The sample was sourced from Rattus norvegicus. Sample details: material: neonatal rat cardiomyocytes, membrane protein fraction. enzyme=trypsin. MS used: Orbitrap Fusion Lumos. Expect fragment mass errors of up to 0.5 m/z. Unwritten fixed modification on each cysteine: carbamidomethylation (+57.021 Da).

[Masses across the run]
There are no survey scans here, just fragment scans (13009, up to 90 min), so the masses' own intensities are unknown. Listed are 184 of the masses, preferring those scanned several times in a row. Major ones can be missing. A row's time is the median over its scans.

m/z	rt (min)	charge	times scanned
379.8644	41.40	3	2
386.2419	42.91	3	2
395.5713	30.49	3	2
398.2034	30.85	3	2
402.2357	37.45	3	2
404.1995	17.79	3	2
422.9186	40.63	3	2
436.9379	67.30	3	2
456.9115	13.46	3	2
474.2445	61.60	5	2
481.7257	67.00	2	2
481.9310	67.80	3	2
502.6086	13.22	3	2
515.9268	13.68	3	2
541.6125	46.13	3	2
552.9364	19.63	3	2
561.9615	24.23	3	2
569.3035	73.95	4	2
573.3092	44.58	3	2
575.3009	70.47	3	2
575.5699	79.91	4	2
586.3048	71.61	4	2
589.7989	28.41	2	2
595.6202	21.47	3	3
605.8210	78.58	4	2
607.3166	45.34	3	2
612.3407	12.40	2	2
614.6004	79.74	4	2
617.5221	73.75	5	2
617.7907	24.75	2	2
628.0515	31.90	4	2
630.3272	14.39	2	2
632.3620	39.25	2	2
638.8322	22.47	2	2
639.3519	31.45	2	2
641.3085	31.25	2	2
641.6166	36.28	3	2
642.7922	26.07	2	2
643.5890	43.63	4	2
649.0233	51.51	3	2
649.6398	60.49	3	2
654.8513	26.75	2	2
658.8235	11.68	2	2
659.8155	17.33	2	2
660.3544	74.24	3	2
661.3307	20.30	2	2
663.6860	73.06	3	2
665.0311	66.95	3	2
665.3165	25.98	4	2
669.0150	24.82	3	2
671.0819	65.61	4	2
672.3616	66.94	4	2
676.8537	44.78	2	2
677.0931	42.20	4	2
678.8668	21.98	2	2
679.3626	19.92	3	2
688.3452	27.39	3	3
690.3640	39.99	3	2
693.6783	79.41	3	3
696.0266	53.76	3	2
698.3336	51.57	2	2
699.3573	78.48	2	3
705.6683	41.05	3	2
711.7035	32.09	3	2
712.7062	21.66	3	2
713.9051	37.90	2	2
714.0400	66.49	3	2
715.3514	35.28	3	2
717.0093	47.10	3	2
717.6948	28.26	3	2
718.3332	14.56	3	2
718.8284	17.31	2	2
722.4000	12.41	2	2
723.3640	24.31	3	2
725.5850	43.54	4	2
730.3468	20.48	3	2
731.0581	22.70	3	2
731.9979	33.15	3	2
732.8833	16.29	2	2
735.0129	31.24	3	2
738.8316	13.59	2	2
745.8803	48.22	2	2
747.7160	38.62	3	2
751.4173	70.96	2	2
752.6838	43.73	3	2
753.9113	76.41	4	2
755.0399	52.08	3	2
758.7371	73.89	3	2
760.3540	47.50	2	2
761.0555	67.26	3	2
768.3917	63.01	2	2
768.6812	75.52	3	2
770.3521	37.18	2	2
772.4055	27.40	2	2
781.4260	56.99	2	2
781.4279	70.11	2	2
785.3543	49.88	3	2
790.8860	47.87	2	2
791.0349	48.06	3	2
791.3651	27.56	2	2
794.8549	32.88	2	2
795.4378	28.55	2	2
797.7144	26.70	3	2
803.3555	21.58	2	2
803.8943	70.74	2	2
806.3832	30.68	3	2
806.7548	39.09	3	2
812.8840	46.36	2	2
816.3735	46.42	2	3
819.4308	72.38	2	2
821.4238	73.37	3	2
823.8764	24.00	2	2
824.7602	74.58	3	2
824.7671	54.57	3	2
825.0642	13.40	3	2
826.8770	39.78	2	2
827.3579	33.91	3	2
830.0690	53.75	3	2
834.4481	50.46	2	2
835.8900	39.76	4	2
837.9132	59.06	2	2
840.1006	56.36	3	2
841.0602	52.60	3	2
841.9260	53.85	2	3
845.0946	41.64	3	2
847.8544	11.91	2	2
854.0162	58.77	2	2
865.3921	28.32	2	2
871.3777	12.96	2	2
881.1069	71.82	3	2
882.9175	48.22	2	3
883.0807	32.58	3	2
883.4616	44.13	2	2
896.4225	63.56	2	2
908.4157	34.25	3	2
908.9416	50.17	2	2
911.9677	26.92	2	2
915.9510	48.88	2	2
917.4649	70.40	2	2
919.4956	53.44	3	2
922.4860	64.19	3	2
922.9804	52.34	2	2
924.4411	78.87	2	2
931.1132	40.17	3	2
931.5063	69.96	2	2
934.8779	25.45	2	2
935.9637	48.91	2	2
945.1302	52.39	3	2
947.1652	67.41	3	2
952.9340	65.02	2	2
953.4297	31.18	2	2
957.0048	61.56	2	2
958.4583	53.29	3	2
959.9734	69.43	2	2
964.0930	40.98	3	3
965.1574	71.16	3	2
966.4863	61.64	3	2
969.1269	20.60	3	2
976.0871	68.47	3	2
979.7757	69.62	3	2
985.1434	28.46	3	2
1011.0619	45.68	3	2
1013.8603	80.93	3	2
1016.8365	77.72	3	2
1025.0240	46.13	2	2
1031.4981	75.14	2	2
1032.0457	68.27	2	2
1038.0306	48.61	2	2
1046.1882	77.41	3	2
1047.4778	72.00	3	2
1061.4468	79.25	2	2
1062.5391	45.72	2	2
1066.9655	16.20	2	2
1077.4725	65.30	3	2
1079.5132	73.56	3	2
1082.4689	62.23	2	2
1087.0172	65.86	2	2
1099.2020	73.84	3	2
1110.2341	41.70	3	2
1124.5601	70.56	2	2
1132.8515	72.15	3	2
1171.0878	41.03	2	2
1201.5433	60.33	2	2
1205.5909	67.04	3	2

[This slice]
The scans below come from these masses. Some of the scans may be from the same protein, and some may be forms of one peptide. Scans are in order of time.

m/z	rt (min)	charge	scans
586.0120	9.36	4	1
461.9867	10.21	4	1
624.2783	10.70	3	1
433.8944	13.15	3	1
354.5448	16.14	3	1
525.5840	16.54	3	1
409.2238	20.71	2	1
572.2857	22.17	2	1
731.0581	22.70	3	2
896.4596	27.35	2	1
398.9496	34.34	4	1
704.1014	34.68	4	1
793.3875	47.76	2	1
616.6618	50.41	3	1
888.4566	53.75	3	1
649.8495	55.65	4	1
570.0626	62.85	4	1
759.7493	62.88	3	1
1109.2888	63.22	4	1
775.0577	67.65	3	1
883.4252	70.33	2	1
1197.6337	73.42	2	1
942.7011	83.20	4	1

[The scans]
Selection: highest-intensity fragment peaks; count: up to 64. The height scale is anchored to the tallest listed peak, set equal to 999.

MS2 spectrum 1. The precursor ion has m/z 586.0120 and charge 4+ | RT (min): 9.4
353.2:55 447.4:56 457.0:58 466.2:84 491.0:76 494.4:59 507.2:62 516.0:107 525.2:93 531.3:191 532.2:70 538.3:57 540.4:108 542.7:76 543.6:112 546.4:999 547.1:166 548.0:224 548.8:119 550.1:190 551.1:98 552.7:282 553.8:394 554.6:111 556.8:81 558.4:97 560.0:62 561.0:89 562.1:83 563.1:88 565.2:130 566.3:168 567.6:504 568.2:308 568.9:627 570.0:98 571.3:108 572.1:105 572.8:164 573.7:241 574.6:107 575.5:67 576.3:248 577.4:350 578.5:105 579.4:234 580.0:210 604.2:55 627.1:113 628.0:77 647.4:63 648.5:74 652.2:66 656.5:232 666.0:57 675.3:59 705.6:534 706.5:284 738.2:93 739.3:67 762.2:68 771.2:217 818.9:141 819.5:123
Assignments: b6^2 353.2, b8^2 466.2, b9^2 516.0, y10^2 543.6, y15^3 546.4, b5 576.3, y12^2 656.5, y15^2 818.9
Peptide matches:
#1 KSCAEEPEVEPEAHEGDGDKK | 0.99

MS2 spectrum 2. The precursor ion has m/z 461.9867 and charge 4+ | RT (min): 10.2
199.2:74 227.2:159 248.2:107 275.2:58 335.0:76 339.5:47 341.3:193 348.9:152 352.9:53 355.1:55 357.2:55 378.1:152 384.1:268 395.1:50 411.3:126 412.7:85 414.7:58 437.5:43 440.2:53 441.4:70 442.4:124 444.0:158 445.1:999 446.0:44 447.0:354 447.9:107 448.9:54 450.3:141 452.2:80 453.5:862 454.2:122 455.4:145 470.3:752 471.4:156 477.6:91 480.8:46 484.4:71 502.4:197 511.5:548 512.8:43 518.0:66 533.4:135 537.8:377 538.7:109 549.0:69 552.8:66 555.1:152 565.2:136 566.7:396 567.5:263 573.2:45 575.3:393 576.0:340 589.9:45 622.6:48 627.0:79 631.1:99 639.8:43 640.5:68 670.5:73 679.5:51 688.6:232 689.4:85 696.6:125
Assignments: y2 248.2, b3 341.3, b6^2 348.9, y10^3 384.1, y7^2 411.3, b7^2 412.7, y8^2 447.0, b4-18 452.2, b4 470.3, b4 isotope 471.4, b8^2 477.6, y13^3 or y9-18^2 502.4, y9^2 511.5, b9^2 512.8, b5 567.5, y10^2 575.3, y12^2 688.6, b6 696.6
Peptide matches:
#1 RALEPEQEAGHHIETK | 0.99

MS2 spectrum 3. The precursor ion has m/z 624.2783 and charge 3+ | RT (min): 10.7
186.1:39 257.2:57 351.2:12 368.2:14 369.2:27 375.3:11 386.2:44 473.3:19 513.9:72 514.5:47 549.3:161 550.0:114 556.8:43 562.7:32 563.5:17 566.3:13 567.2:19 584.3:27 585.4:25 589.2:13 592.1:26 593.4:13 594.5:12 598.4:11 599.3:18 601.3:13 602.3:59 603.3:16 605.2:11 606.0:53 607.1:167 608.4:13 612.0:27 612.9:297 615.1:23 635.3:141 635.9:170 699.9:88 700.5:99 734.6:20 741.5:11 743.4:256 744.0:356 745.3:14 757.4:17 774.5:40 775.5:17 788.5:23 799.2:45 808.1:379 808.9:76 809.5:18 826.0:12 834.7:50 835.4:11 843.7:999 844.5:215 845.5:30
Assignments: b2 186.1, b3 257.2, b4-17 369.2, b4 386.2, y9^2 513.9, b6-18 584.3, y11^2 607.1, y12^2 635.3, y13^2 699.9, y14^2 743.4, b8 774.5, y15^2 808.1, y16^2 843.7
Peptide matches:
#1 GQAESEGDAPGPREDAER | 0.99

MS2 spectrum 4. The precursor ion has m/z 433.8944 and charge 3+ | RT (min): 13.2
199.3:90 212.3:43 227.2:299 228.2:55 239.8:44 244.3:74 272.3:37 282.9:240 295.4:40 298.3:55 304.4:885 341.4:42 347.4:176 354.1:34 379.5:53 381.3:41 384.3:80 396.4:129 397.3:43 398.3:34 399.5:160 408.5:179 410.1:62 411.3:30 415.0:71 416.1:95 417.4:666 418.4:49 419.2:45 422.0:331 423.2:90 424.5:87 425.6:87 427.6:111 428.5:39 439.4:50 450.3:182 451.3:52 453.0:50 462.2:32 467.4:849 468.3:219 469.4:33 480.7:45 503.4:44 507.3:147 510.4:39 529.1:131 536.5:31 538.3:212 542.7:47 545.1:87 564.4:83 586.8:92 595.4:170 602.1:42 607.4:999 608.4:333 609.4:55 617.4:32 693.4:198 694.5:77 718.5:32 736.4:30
Assignments: b2 212.3, y2-17 227.2, y2 244.3, b6^2 282.9, y5^2 304.4, b7^2 347.4, y3 381.3, y7^2 417.4, b5-17 450.3, y8^2 453.0, b5 467.4, b5 isotope 468.3, y4 510.4, b10^2 529.1, y10^2 545.1, b6 564.4, y11^2 602.1, y5 607.4, y5 isotope 608.4, b7 693.4, b7 isotope 694.5, y6 736.4
Peptide matches:
#1 PNALAPEPEHPK | 0.99

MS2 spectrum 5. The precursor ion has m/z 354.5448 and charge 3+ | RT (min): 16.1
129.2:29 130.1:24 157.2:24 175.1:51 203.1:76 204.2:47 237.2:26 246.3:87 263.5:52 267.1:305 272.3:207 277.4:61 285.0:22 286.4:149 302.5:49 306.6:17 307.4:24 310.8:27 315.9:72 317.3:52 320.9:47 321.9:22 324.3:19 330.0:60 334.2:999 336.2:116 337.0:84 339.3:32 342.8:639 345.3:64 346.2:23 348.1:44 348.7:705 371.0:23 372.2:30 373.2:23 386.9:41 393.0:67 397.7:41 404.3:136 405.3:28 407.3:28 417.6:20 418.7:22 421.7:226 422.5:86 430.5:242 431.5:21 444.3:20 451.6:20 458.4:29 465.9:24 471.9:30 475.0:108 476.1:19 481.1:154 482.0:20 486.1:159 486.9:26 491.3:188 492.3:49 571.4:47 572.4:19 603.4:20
Assignments: y5^2 246.3, b5^2 286.4, y3 317.3, parent-18^3 348.7, y4 404.3, y4 isotope 405.3, y9^2 475.0, y5 491.3, y5 isotope 492.3, b5 571.4, b5 isotope 572.4
Peptide matches:
#1 IKESLSSIGK | 0.99

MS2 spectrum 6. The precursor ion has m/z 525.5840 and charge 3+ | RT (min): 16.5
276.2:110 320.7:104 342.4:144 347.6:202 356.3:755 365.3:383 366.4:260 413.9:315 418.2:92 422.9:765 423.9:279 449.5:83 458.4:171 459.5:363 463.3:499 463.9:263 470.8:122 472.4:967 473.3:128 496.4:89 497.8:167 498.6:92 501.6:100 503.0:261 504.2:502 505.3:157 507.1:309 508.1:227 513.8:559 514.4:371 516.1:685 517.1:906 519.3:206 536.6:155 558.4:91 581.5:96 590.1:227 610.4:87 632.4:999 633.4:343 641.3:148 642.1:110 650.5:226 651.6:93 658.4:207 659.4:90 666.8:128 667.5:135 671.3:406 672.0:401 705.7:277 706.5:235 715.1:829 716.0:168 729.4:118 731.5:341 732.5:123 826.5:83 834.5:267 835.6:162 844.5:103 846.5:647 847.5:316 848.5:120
Assignments: y2 276.2, b9^2 365.3, b10^2 422.9, y8^2 459.5, b11^2 472.4, y9^2 503.0, y4 504.2, y4 isotope 505.3, b6 514.4, b12^2 536.6, y5 632.4, y5 isotope 633.4, b14^2 650.5, b8 658.4, b8 isotope 659.4, b15^2 715.1, b9 729.4, y6 731.5, y6 isotope 732.5, b10 844.5, y7 846.5, y7 isotope 847.5
Peptide matches:
#1 GGRGDAGSADVQDLEK | 0.99

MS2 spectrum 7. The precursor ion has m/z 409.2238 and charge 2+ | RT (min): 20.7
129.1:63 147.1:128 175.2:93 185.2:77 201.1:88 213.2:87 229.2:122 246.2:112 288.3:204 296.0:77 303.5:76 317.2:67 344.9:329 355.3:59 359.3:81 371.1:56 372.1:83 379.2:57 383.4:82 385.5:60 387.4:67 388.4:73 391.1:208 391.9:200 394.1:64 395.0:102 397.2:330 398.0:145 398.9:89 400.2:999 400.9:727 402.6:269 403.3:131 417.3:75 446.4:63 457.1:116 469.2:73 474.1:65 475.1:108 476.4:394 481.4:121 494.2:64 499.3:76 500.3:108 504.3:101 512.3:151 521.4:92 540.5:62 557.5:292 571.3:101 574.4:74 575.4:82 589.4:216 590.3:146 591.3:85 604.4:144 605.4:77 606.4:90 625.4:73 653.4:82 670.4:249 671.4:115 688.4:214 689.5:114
Assignments: y1 175.2, y2 or y5^2 288.3, y6^2 344.9, parent-18^2 400.2, y3 417.3, y4 504.3, b5-18 512.3, y5 575.4, b6-18 625.4, y6-18 670.4, y6-18 isotope 671.4, y6 688.4, y6 isotope 689.5
Peptide matches:
#1 ELASELR | 0.90

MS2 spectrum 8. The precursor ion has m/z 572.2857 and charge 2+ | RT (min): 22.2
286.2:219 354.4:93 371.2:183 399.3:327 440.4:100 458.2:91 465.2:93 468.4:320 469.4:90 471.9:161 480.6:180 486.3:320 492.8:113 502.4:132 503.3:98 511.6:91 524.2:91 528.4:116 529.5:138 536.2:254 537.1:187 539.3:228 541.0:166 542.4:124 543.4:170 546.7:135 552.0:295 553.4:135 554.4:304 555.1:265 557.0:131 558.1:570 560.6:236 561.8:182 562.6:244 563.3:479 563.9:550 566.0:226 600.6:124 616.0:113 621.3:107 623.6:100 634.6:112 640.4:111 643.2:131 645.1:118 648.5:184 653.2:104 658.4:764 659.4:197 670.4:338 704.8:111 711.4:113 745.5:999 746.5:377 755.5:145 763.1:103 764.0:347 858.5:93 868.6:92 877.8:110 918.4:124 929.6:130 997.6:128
Assignments: b3 286.2, a4 371.2, b4 399.3, y9^2 465.2, b5-18 468.4, b5-18 isotope 469.4, b5 486.3, parent-18^2 563.3, y6 658.4, y6 isotope 659.4, y7 745.5, y7 isotope 746.5, y8 858.5, y9 929.6
Peptide matches:
#1 VDALSPEGEAR | 0.99

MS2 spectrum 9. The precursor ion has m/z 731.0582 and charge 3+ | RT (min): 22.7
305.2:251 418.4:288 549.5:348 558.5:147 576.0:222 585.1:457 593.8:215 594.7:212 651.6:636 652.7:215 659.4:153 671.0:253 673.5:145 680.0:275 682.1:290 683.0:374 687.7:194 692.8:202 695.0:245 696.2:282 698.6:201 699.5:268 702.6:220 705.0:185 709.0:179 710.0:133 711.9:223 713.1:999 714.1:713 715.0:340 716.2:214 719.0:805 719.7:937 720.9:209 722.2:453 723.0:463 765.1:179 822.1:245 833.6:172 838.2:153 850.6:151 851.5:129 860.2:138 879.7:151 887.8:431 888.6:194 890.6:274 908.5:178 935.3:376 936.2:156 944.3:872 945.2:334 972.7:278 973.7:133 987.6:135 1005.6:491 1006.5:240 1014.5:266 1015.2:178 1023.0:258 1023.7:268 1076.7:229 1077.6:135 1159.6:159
Assignments: y3 305.2, y4 418.4, b11-18^2 549.5, b11^2 558.5, b12^2 593.8, b13^2 651.6, b14-18^2 671.0, b14^2 680.0, b16-18^2 765.1, y8 833.6, b17^2 838.2, b18^2 887.8, y9 890.6, b19^2 944.3, b20^2 972.7, y10-18 987.6, y10 1005.6, y10 isotope 1006.5, b10 1014.5, b21^2 1023.0, y11 1076.7, y11 isotope 1077.6
Peptide matches:
#1 ITGKNQVTATTADGSTQVIGTK | 0.99

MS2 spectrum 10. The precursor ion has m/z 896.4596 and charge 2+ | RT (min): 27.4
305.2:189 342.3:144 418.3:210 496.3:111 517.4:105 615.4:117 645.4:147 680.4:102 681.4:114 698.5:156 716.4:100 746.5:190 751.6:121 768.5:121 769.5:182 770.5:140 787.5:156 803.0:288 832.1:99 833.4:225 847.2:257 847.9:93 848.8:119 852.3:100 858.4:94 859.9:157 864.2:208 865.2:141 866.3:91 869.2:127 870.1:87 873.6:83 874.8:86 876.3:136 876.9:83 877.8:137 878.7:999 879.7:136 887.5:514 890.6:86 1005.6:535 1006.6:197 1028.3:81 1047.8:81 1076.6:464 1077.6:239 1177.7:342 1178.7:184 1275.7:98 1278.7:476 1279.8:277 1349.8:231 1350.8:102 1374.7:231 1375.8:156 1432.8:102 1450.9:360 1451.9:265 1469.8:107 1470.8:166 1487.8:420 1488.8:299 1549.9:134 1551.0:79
Against scan 9, the neutral mass is about 399.25 Da lighter. Recurring here: that scan's y3, y4, y8, y9, y10 and y11. Moved by the same mass: scan 9's b10 to 615.4 (b6 here).
Assignments: y3 305.2, b3 342.3, y4 418.3, b5-18 496.3, y5 517.4, b6 615.4, y6 645.4, b7-18 698.5, b7 716.4, y7 746.5, b8-18 769.5, b8 787.5, y8 833.4, y9-17 873.6, parent-18^2 887.5, y9 890.6, y10 1005.6, y10 isotope 1006.6, y11 1076.6, y11 isotope 1077.6, y12 1177.7, y12 isotope 1178.7, b13 1275.7, y13 1278.7, y13 isotope 1279.8, y14 1349.8, y14 isotope 1350.8, b14 1374.7, b14 isotope 1375.8, y15-18 1432.8, y15 1450.9, y15 isotope 1451.9, b15-18 1469.8, b15-17 1470.8, b15 1487.8, b15 isotope 1488.8, y16 1549.9, y16 isotope 1551.0
Peptide matches:
#1 NQVTATTADGSTQVIGTK | 0.99

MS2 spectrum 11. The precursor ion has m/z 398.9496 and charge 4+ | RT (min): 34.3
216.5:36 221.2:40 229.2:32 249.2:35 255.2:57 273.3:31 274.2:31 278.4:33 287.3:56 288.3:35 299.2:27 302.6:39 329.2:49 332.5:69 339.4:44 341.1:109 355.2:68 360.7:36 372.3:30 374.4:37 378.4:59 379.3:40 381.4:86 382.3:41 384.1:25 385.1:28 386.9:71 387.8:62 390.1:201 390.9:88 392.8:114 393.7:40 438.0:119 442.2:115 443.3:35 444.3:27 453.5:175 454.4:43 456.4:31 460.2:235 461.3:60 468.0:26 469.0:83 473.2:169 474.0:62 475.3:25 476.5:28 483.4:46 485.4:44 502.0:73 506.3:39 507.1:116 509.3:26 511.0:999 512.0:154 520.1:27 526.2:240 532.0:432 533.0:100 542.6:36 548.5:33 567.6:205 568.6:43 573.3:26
Assignments: b3 329.2, y8^3 341.1, b4-18 442.2, y7^2 453.5, b4 460.2, b4 isotope 461.3, y8^2 511.0, y9^2 567.6
Peptide matches:
#1 QAEMLDDLMDKRK | 0.95

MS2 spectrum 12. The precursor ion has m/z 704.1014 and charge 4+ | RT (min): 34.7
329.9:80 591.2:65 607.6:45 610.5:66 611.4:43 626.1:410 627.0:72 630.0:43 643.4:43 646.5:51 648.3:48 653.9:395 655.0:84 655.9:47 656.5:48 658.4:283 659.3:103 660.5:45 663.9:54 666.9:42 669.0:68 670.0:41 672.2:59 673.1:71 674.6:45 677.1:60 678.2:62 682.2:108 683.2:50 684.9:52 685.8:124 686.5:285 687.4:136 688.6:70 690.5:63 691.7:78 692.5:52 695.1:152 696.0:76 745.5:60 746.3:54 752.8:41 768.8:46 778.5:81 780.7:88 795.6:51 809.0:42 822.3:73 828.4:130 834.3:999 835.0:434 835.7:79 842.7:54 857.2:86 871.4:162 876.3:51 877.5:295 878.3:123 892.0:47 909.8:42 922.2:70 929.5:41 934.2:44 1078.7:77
Assignments: y6^2 329.9, y6 658.4, y6 isotope 659.3, y23^3 834.3, b24^3 857.2, y9 929.5, b20^2 1078.7
Peptide matches:
#1 ALEPEQEAGHHIETKVDALSPEGEAR | 0.90

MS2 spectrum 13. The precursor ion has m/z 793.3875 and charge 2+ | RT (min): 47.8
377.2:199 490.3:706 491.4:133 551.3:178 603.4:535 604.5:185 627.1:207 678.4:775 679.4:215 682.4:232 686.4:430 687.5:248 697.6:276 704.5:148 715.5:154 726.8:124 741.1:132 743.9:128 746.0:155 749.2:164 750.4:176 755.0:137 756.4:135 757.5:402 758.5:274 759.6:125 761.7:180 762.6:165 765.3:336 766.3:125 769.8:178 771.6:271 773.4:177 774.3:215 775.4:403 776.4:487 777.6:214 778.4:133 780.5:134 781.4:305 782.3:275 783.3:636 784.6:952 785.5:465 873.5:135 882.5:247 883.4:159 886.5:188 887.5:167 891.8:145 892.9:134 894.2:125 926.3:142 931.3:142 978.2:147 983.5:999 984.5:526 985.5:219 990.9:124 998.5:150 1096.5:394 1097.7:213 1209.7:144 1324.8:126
Assignments: b3 or y3 377.2, b4 490.3, b4 isotope 491.4, y5 551.3, b5 603.4, b5 isotope 604.5, y6 682.4, b6-18 686.4, b6 704.5, y7 783.3, parent-18^2 784.6, y8 882.5, y8 isotope 883.4, b8-18 886.5, y9 983.5, y9 isotope 984.5, y10 1096.5, y10 isotope 1097.7, y11 or b11 1209.7, b12 1324.8
Peptide matches:
#1 [-17.0265]-QHQLITVTMSSDSR | 0.99

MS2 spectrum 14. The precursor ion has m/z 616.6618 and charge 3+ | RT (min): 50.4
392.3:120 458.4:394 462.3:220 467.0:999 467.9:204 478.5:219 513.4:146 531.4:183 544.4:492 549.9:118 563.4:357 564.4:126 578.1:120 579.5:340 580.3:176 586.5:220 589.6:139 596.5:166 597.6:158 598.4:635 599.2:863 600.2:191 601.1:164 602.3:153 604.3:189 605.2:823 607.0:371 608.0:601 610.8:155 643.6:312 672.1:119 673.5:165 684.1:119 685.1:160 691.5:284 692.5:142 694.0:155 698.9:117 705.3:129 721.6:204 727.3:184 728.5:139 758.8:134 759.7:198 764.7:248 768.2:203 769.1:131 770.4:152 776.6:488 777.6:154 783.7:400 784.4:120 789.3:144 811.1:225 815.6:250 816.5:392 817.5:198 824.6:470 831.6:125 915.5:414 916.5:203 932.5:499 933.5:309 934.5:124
Assignments: b8^2 458.4, y4 462.3, y5 563.4, y5 isotope 564.4, b10^2 579.5, b11^2 643.6, y6 691.5, y6 isotope 692.5, b12^2 694.0, y13^2 768.2, y14^2 824.6, b8 915.5, b8 isotope 916.5
Peptide matches:
#1 SLLSQEKEELQTSLSR | 0.90

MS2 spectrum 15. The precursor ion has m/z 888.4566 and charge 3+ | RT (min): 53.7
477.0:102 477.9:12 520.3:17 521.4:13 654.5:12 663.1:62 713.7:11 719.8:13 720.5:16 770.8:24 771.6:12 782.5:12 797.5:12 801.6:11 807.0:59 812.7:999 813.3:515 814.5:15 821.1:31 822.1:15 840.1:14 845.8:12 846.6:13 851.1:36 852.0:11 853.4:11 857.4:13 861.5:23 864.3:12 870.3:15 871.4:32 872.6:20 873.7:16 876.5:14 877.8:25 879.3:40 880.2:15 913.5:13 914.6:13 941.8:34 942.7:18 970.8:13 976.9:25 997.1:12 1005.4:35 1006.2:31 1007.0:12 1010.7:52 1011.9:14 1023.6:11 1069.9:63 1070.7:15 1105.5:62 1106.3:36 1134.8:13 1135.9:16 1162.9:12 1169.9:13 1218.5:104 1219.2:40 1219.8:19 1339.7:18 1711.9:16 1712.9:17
Assignments: y8^2 477.0, y11^2 663.1, y13^2 770.8, y21^3 812.7, y14^2 821.1, y22^3 851.1, y15^2 877.8, y16^2 941.8, y18^2 1069.9, y19^2 1105.5, y21^2 1218.5
Peptide matches:
#1 LDPEAQQQLTTNPFQPGPEQLRR | 0.99

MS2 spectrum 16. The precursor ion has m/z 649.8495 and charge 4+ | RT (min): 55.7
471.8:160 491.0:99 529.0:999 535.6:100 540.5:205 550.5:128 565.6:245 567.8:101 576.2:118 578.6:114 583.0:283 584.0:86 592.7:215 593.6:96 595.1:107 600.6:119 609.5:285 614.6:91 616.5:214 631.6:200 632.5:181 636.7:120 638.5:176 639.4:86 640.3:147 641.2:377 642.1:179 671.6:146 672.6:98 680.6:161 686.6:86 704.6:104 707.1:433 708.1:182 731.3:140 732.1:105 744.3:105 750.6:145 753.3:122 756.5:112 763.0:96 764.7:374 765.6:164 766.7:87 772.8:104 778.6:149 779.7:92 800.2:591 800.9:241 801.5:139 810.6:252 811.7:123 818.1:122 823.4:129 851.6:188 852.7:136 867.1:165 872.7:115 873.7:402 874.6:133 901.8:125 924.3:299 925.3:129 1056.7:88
Assignments: b10^2 535.6, b5 540.5, b12^2 641.2, y12^2 707.1, b7 750.6, y13^2 764.7, y14^2 800.2, b8 851.6, y15^2 873.7, y16^2 924.3
Peptide matches:
#1 KQGLLPLTFADPSDYNKIHPVDK | 0.99

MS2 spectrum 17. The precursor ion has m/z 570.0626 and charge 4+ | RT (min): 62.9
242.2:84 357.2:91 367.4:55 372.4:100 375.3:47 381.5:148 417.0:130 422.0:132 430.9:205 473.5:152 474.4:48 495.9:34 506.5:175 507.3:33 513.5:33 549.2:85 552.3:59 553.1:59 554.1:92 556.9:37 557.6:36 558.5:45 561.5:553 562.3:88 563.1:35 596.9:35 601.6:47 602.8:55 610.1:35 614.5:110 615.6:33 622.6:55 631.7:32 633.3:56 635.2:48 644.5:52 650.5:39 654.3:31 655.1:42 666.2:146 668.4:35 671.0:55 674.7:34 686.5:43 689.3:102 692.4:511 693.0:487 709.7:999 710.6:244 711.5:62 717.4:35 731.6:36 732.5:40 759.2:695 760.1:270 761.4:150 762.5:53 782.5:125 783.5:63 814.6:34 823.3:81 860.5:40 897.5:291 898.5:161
Assignments: b3-18 or y3-17 357.2, b3 375.3, b8^2 381.5, b9^2 430.9, y13^3 473.5, y14^3 506.5, y15^3 549.2, y11^2 601.6, b12^2 602.8, b7 633.3, y12^2 666.2, y13^2 709.7, y14^2 759.2, b8 761.4, b8 isotope 762.5, y15^2 823.3, b9 860.5
Peptide matches:
#1 KFVGGSGQVSEQIMGLLGDKVK | 0.99

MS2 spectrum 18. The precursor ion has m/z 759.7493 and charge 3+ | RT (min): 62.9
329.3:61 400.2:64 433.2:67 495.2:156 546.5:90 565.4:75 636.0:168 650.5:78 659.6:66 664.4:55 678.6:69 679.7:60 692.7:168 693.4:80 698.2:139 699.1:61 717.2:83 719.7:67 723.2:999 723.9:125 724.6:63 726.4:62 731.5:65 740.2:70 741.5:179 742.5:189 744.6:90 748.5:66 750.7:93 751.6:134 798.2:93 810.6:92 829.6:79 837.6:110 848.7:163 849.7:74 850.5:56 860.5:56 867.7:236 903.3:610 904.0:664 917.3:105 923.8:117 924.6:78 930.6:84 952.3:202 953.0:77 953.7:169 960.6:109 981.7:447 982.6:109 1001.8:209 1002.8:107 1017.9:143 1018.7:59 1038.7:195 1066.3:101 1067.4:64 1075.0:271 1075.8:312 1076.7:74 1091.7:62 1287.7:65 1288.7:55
Assignments: y5 546.5, y21^3 717.2, y8 829.6, b9 860.5, y18^2 923.8, b10-17 930.6, y19^2 or b19^2 952.3, y9 960.6, y20^2 1001.8, b21^2 or y21-18^2 1066.3, y21^2 1075.0
Peptide matches:
#1 KFVGGSGQVSEQIMGLLGDKVK | 0.90

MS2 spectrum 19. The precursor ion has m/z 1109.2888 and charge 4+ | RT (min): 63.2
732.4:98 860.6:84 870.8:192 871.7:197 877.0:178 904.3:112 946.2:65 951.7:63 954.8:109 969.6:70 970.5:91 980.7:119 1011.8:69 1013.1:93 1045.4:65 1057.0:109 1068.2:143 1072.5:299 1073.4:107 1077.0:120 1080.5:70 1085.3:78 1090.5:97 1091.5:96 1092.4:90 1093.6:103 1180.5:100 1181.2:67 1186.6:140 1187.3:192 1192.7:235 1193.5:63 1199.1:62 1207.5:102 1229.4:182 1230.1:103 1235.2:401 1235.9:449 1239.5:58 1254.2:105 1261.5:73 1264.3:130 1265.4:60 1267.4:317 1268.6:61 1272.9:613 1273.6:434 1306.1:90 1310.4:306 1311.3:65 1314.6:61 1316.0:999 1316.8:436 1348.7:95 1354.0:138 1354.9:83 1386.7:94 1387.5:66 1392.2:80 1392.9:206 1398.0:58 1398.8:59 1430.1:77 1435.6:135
Assignments: y6 732.4, y7 860.6, b24^3 877.0, b9-17 970.5, y10-17 1180.5, b11 1187.3, b22^2 1207.5, b34^3 1235.2, b23^2 1264.3, b35^3 1272.9, b24^2 1314.6, b36^3 1316.0, b38^3 1392.2, y25^2 1398.0
Peptide matches:
#1 QVESKDNEGEAKDLPAETLETQNTPNVVEAHSIQLENDEI | 0.90

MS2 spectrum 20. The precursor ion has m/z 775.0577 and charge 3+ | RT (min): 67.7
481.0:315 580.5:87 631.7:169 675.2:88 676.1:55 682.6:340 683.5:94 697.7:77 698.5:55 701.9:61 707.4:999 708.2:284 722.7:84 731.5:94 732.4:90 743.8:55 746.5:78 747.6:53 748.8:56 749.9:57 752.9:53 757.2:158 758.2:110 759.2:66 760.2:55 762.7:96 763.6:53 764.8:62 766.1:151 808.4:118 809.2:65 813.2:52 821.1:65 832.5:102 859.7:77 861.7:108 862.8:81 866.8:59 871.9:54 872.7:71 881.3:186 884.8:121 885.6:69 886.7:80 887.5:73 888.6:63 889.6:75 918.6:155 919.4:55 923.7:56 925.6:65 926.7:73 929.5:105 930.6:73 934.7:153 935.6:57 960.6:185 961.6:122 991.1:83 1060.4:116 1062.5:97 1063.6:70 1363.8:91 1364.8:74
Assignments: y10^2 481.0, y6 or b12^2 580.5, y13^2 631.7, b14^2 682.6, y22^3 707.4, b18^2 872.7, y19^2 926.7, y10 960.6, y10 isotope 961.6, y22^2 1060.4, b11 1062.5, b11 isotope 1063.6, b14 1363.8, b14 isotope 1364.8
Peptide matches:
#1 GFPGLEGHPGLPGFPGPEGPPGPR | 0.90

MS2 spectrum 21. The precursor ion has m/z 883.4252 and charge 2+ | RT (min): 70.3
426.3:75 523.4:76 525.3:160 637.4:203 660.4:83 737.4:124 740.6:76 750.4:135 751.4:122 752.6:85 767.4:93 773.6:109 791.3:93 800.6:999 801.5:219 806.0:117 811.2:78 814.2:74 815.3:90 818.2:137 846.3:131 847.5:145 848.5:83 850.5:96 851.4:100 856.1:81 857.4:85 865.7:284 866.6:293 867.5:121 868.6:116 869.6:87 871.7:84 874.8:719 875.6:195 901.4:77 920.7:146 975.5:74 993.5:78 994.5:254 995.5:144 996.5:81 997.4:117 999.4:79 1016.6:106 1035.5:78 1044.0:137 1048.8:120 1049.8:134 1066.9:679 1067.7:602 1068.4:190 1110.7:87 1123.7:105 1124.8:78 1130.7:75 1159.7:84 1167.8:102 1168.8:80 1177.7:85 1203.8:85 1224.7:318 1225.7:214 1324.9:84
Assignments: b4-17 426.3, y4 523.4, b5-17 525.3, y5 637.4, y6 750.4, parent-18^2 874.8, y8 994.5, y8 isotope 995.5, b9-17 999.4, b9 1016.6, y9 1123.7, y9 isotope 1124.8, y10 1224.7
Peptide matches:
#1 QADQVTEIMLNNFDK | 0.90

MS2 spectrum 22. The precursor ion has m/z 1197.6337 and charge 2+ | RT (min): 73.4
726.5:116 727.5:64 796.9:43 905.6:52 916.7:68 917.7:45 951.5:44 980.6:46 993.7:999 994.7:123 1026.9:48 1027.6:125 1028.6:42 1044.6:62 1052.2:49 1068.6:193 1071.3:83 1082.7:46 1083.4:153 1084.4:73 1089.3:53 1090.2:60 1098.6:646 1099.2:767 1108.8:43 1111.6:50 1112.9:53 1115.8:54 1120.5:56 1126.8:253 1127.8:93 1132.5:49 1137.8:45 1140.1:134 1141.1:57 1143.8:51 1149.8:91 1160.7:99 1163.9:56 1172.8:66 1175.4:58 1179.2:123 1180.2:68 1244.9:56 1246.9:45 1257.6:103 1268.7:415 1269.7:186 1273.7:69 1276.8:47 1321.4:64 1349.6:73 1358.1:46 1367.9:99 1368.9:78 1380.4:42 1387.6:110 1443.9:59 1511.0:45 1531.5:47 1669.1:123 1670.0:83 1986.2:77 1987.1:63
Assignments: y7 726.5, y7 isotope 727.5, y20^2 916.7, y22^2 993.7, y10 1027.6, y10 isotope 1028.6, y24^2 1098.6, b13-18 1108.8, b13 1126.8, b13 isotope 1127.8, y13 1268.7, y13 isotope 1269.7, b16 1367.9, b16 isotope 1368.9, b19 1669.1, b19 isotope 1670.0, y22 1986.2, y22 isotope 1987.1
Peptide matches:
#1 VVPLPGPPGAAGLPGSPGFPGPQGDR | 0.60

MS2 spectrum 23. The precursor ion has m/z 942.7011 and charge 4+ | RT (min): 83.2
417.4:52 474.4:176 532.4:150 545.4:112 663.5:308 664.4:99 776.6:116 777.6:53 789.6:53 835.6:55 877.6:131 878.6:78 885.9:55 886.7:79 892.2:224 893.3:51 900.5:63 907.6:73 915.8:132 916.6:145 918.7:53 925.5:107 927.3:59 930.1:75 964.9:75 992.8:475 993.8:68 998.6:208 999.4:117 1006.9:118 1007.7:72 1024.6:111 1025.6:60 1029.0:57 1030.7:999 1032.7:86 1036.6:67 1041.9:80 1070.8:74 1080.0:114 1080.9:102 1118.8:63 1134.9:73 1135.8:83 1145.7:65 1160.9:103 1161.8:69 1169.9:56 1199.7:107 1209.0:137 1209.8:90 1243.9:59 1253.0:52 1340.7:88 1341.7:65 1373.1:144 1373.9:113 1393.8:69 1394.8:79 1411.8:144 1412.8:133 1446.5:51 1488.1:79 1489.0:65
Assignments: y3 417.4, y4 532.4, y5 663.5, y5 isotope 664.4, y6 776.6, y6 isotope 777.6, y7 877.6, y7 isotope 878.6, b23^3 892.2, b9 900.5, b24^3 915.8, b18^2 1006.9, y8 1024.6, y8 isotope 1025.6, b10-17 1030.7, b19^2 1070.8, b28^3 or y27-18^3 1080.0, y19-18^2 1169.9, b21-18^2 1199.7, b21^2 1209.0, b24^2 1373.1, b13-18 1394.8, b25^2 1446.5
Peptide matches:
#1 RLEGGSSNVFSMFEQTQIQEFKEAFTIMDQNR | 0.99

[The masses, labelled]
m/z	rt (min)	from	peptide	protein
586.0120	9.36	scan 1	KSCAEEPEVEPEAHEGDGDKK	Hdgf
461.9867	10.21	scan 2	RALEPEQEAGHHIETK	Cgref1
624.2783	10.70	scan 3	GQAESEGDAPGPREDAER	Cgref1
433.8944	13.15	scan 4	PNALAPEPEHPK	a variant or close relative of Ak2
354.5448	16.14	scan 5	IKESLSSIGK	Fam136a
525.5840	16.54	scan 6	GGRGDAGSADVQDLEK	Srprb
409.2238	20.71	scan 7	ELASELR	Thbs1
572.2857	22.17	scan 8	VDALSPEGEAR	Cgref1
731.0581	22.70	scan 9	ITGKNQVTATTADGSTQVIGTK	Dld
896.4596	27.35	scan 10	NQVTATTADGSTQVIGTK	Dld
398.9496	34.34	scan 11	QAEMLDDLMDKRK	Ak2
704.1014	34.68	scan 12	ALEPEQEAGHHIETKVDALSPEGEAR	Cgref1
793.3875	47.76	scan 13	[-17.0265]-QHQLITVTMSSDSR	Pdhx
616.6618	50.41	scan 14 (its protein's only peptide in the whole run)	SLLSQEKEELQTSLSR	Similar to thyroid hormone receptor interactor 11 (A6JEJ2) (rests on one peptide)
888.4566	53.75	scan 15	LDPEAQQQLTTNPFQPGPEQLRR	Cgref1
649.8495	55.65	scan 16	KQGLLPLTFADPSDYNKIHPVDK	Aco2
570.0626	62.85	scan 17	KFVGGSGQVSEQIMGLLGDKVK	Maoa
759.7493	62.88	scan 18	KFVGGSGQVSEQIMGLLGDKVK	Maoa
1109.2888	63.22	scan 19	QVESKDNEGEAKDLPAETLETQNTPNVVEAHSIQLENDEI	Cgref1
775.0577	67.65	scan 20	GFPGLEGHPGLPGFPGPEGPPGPR	a variant or close relative of Col4a1
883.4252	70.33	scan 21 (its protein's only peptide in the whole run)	QADQVTEIMLNNFDK	Vamp5 (rests on one peptide)
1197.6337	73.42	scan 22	VVPLPGPPGAAGLPGSPGFPGPQGDR (uncertain)	Col4a1, if the peptide is right
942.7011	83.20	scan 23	RLEGGSSNVFSMFEQTQIQEFKEAFTIMDQNR	Myl2

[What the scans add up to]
- Scans 2, 3, 8, 12, 15 and 19: 6 peptides of Cell growth regulator with EF hand domain protein 1 (Cgref1, P97586). These scans cover residues 30-52 and 197-281 of its 281 residues.
- Scans 4 and 11: 2 peptides of Adenylate kinase 2, mitochondrial (Ak2, P29410) or of its close relatives.
- Scans 9 and 10: 2 peptides of Dihydrolipoyl dehydrogenase, mitochondrial (Dld, Q6P6R2). These scans cover residues 156-177 of its 509 residues.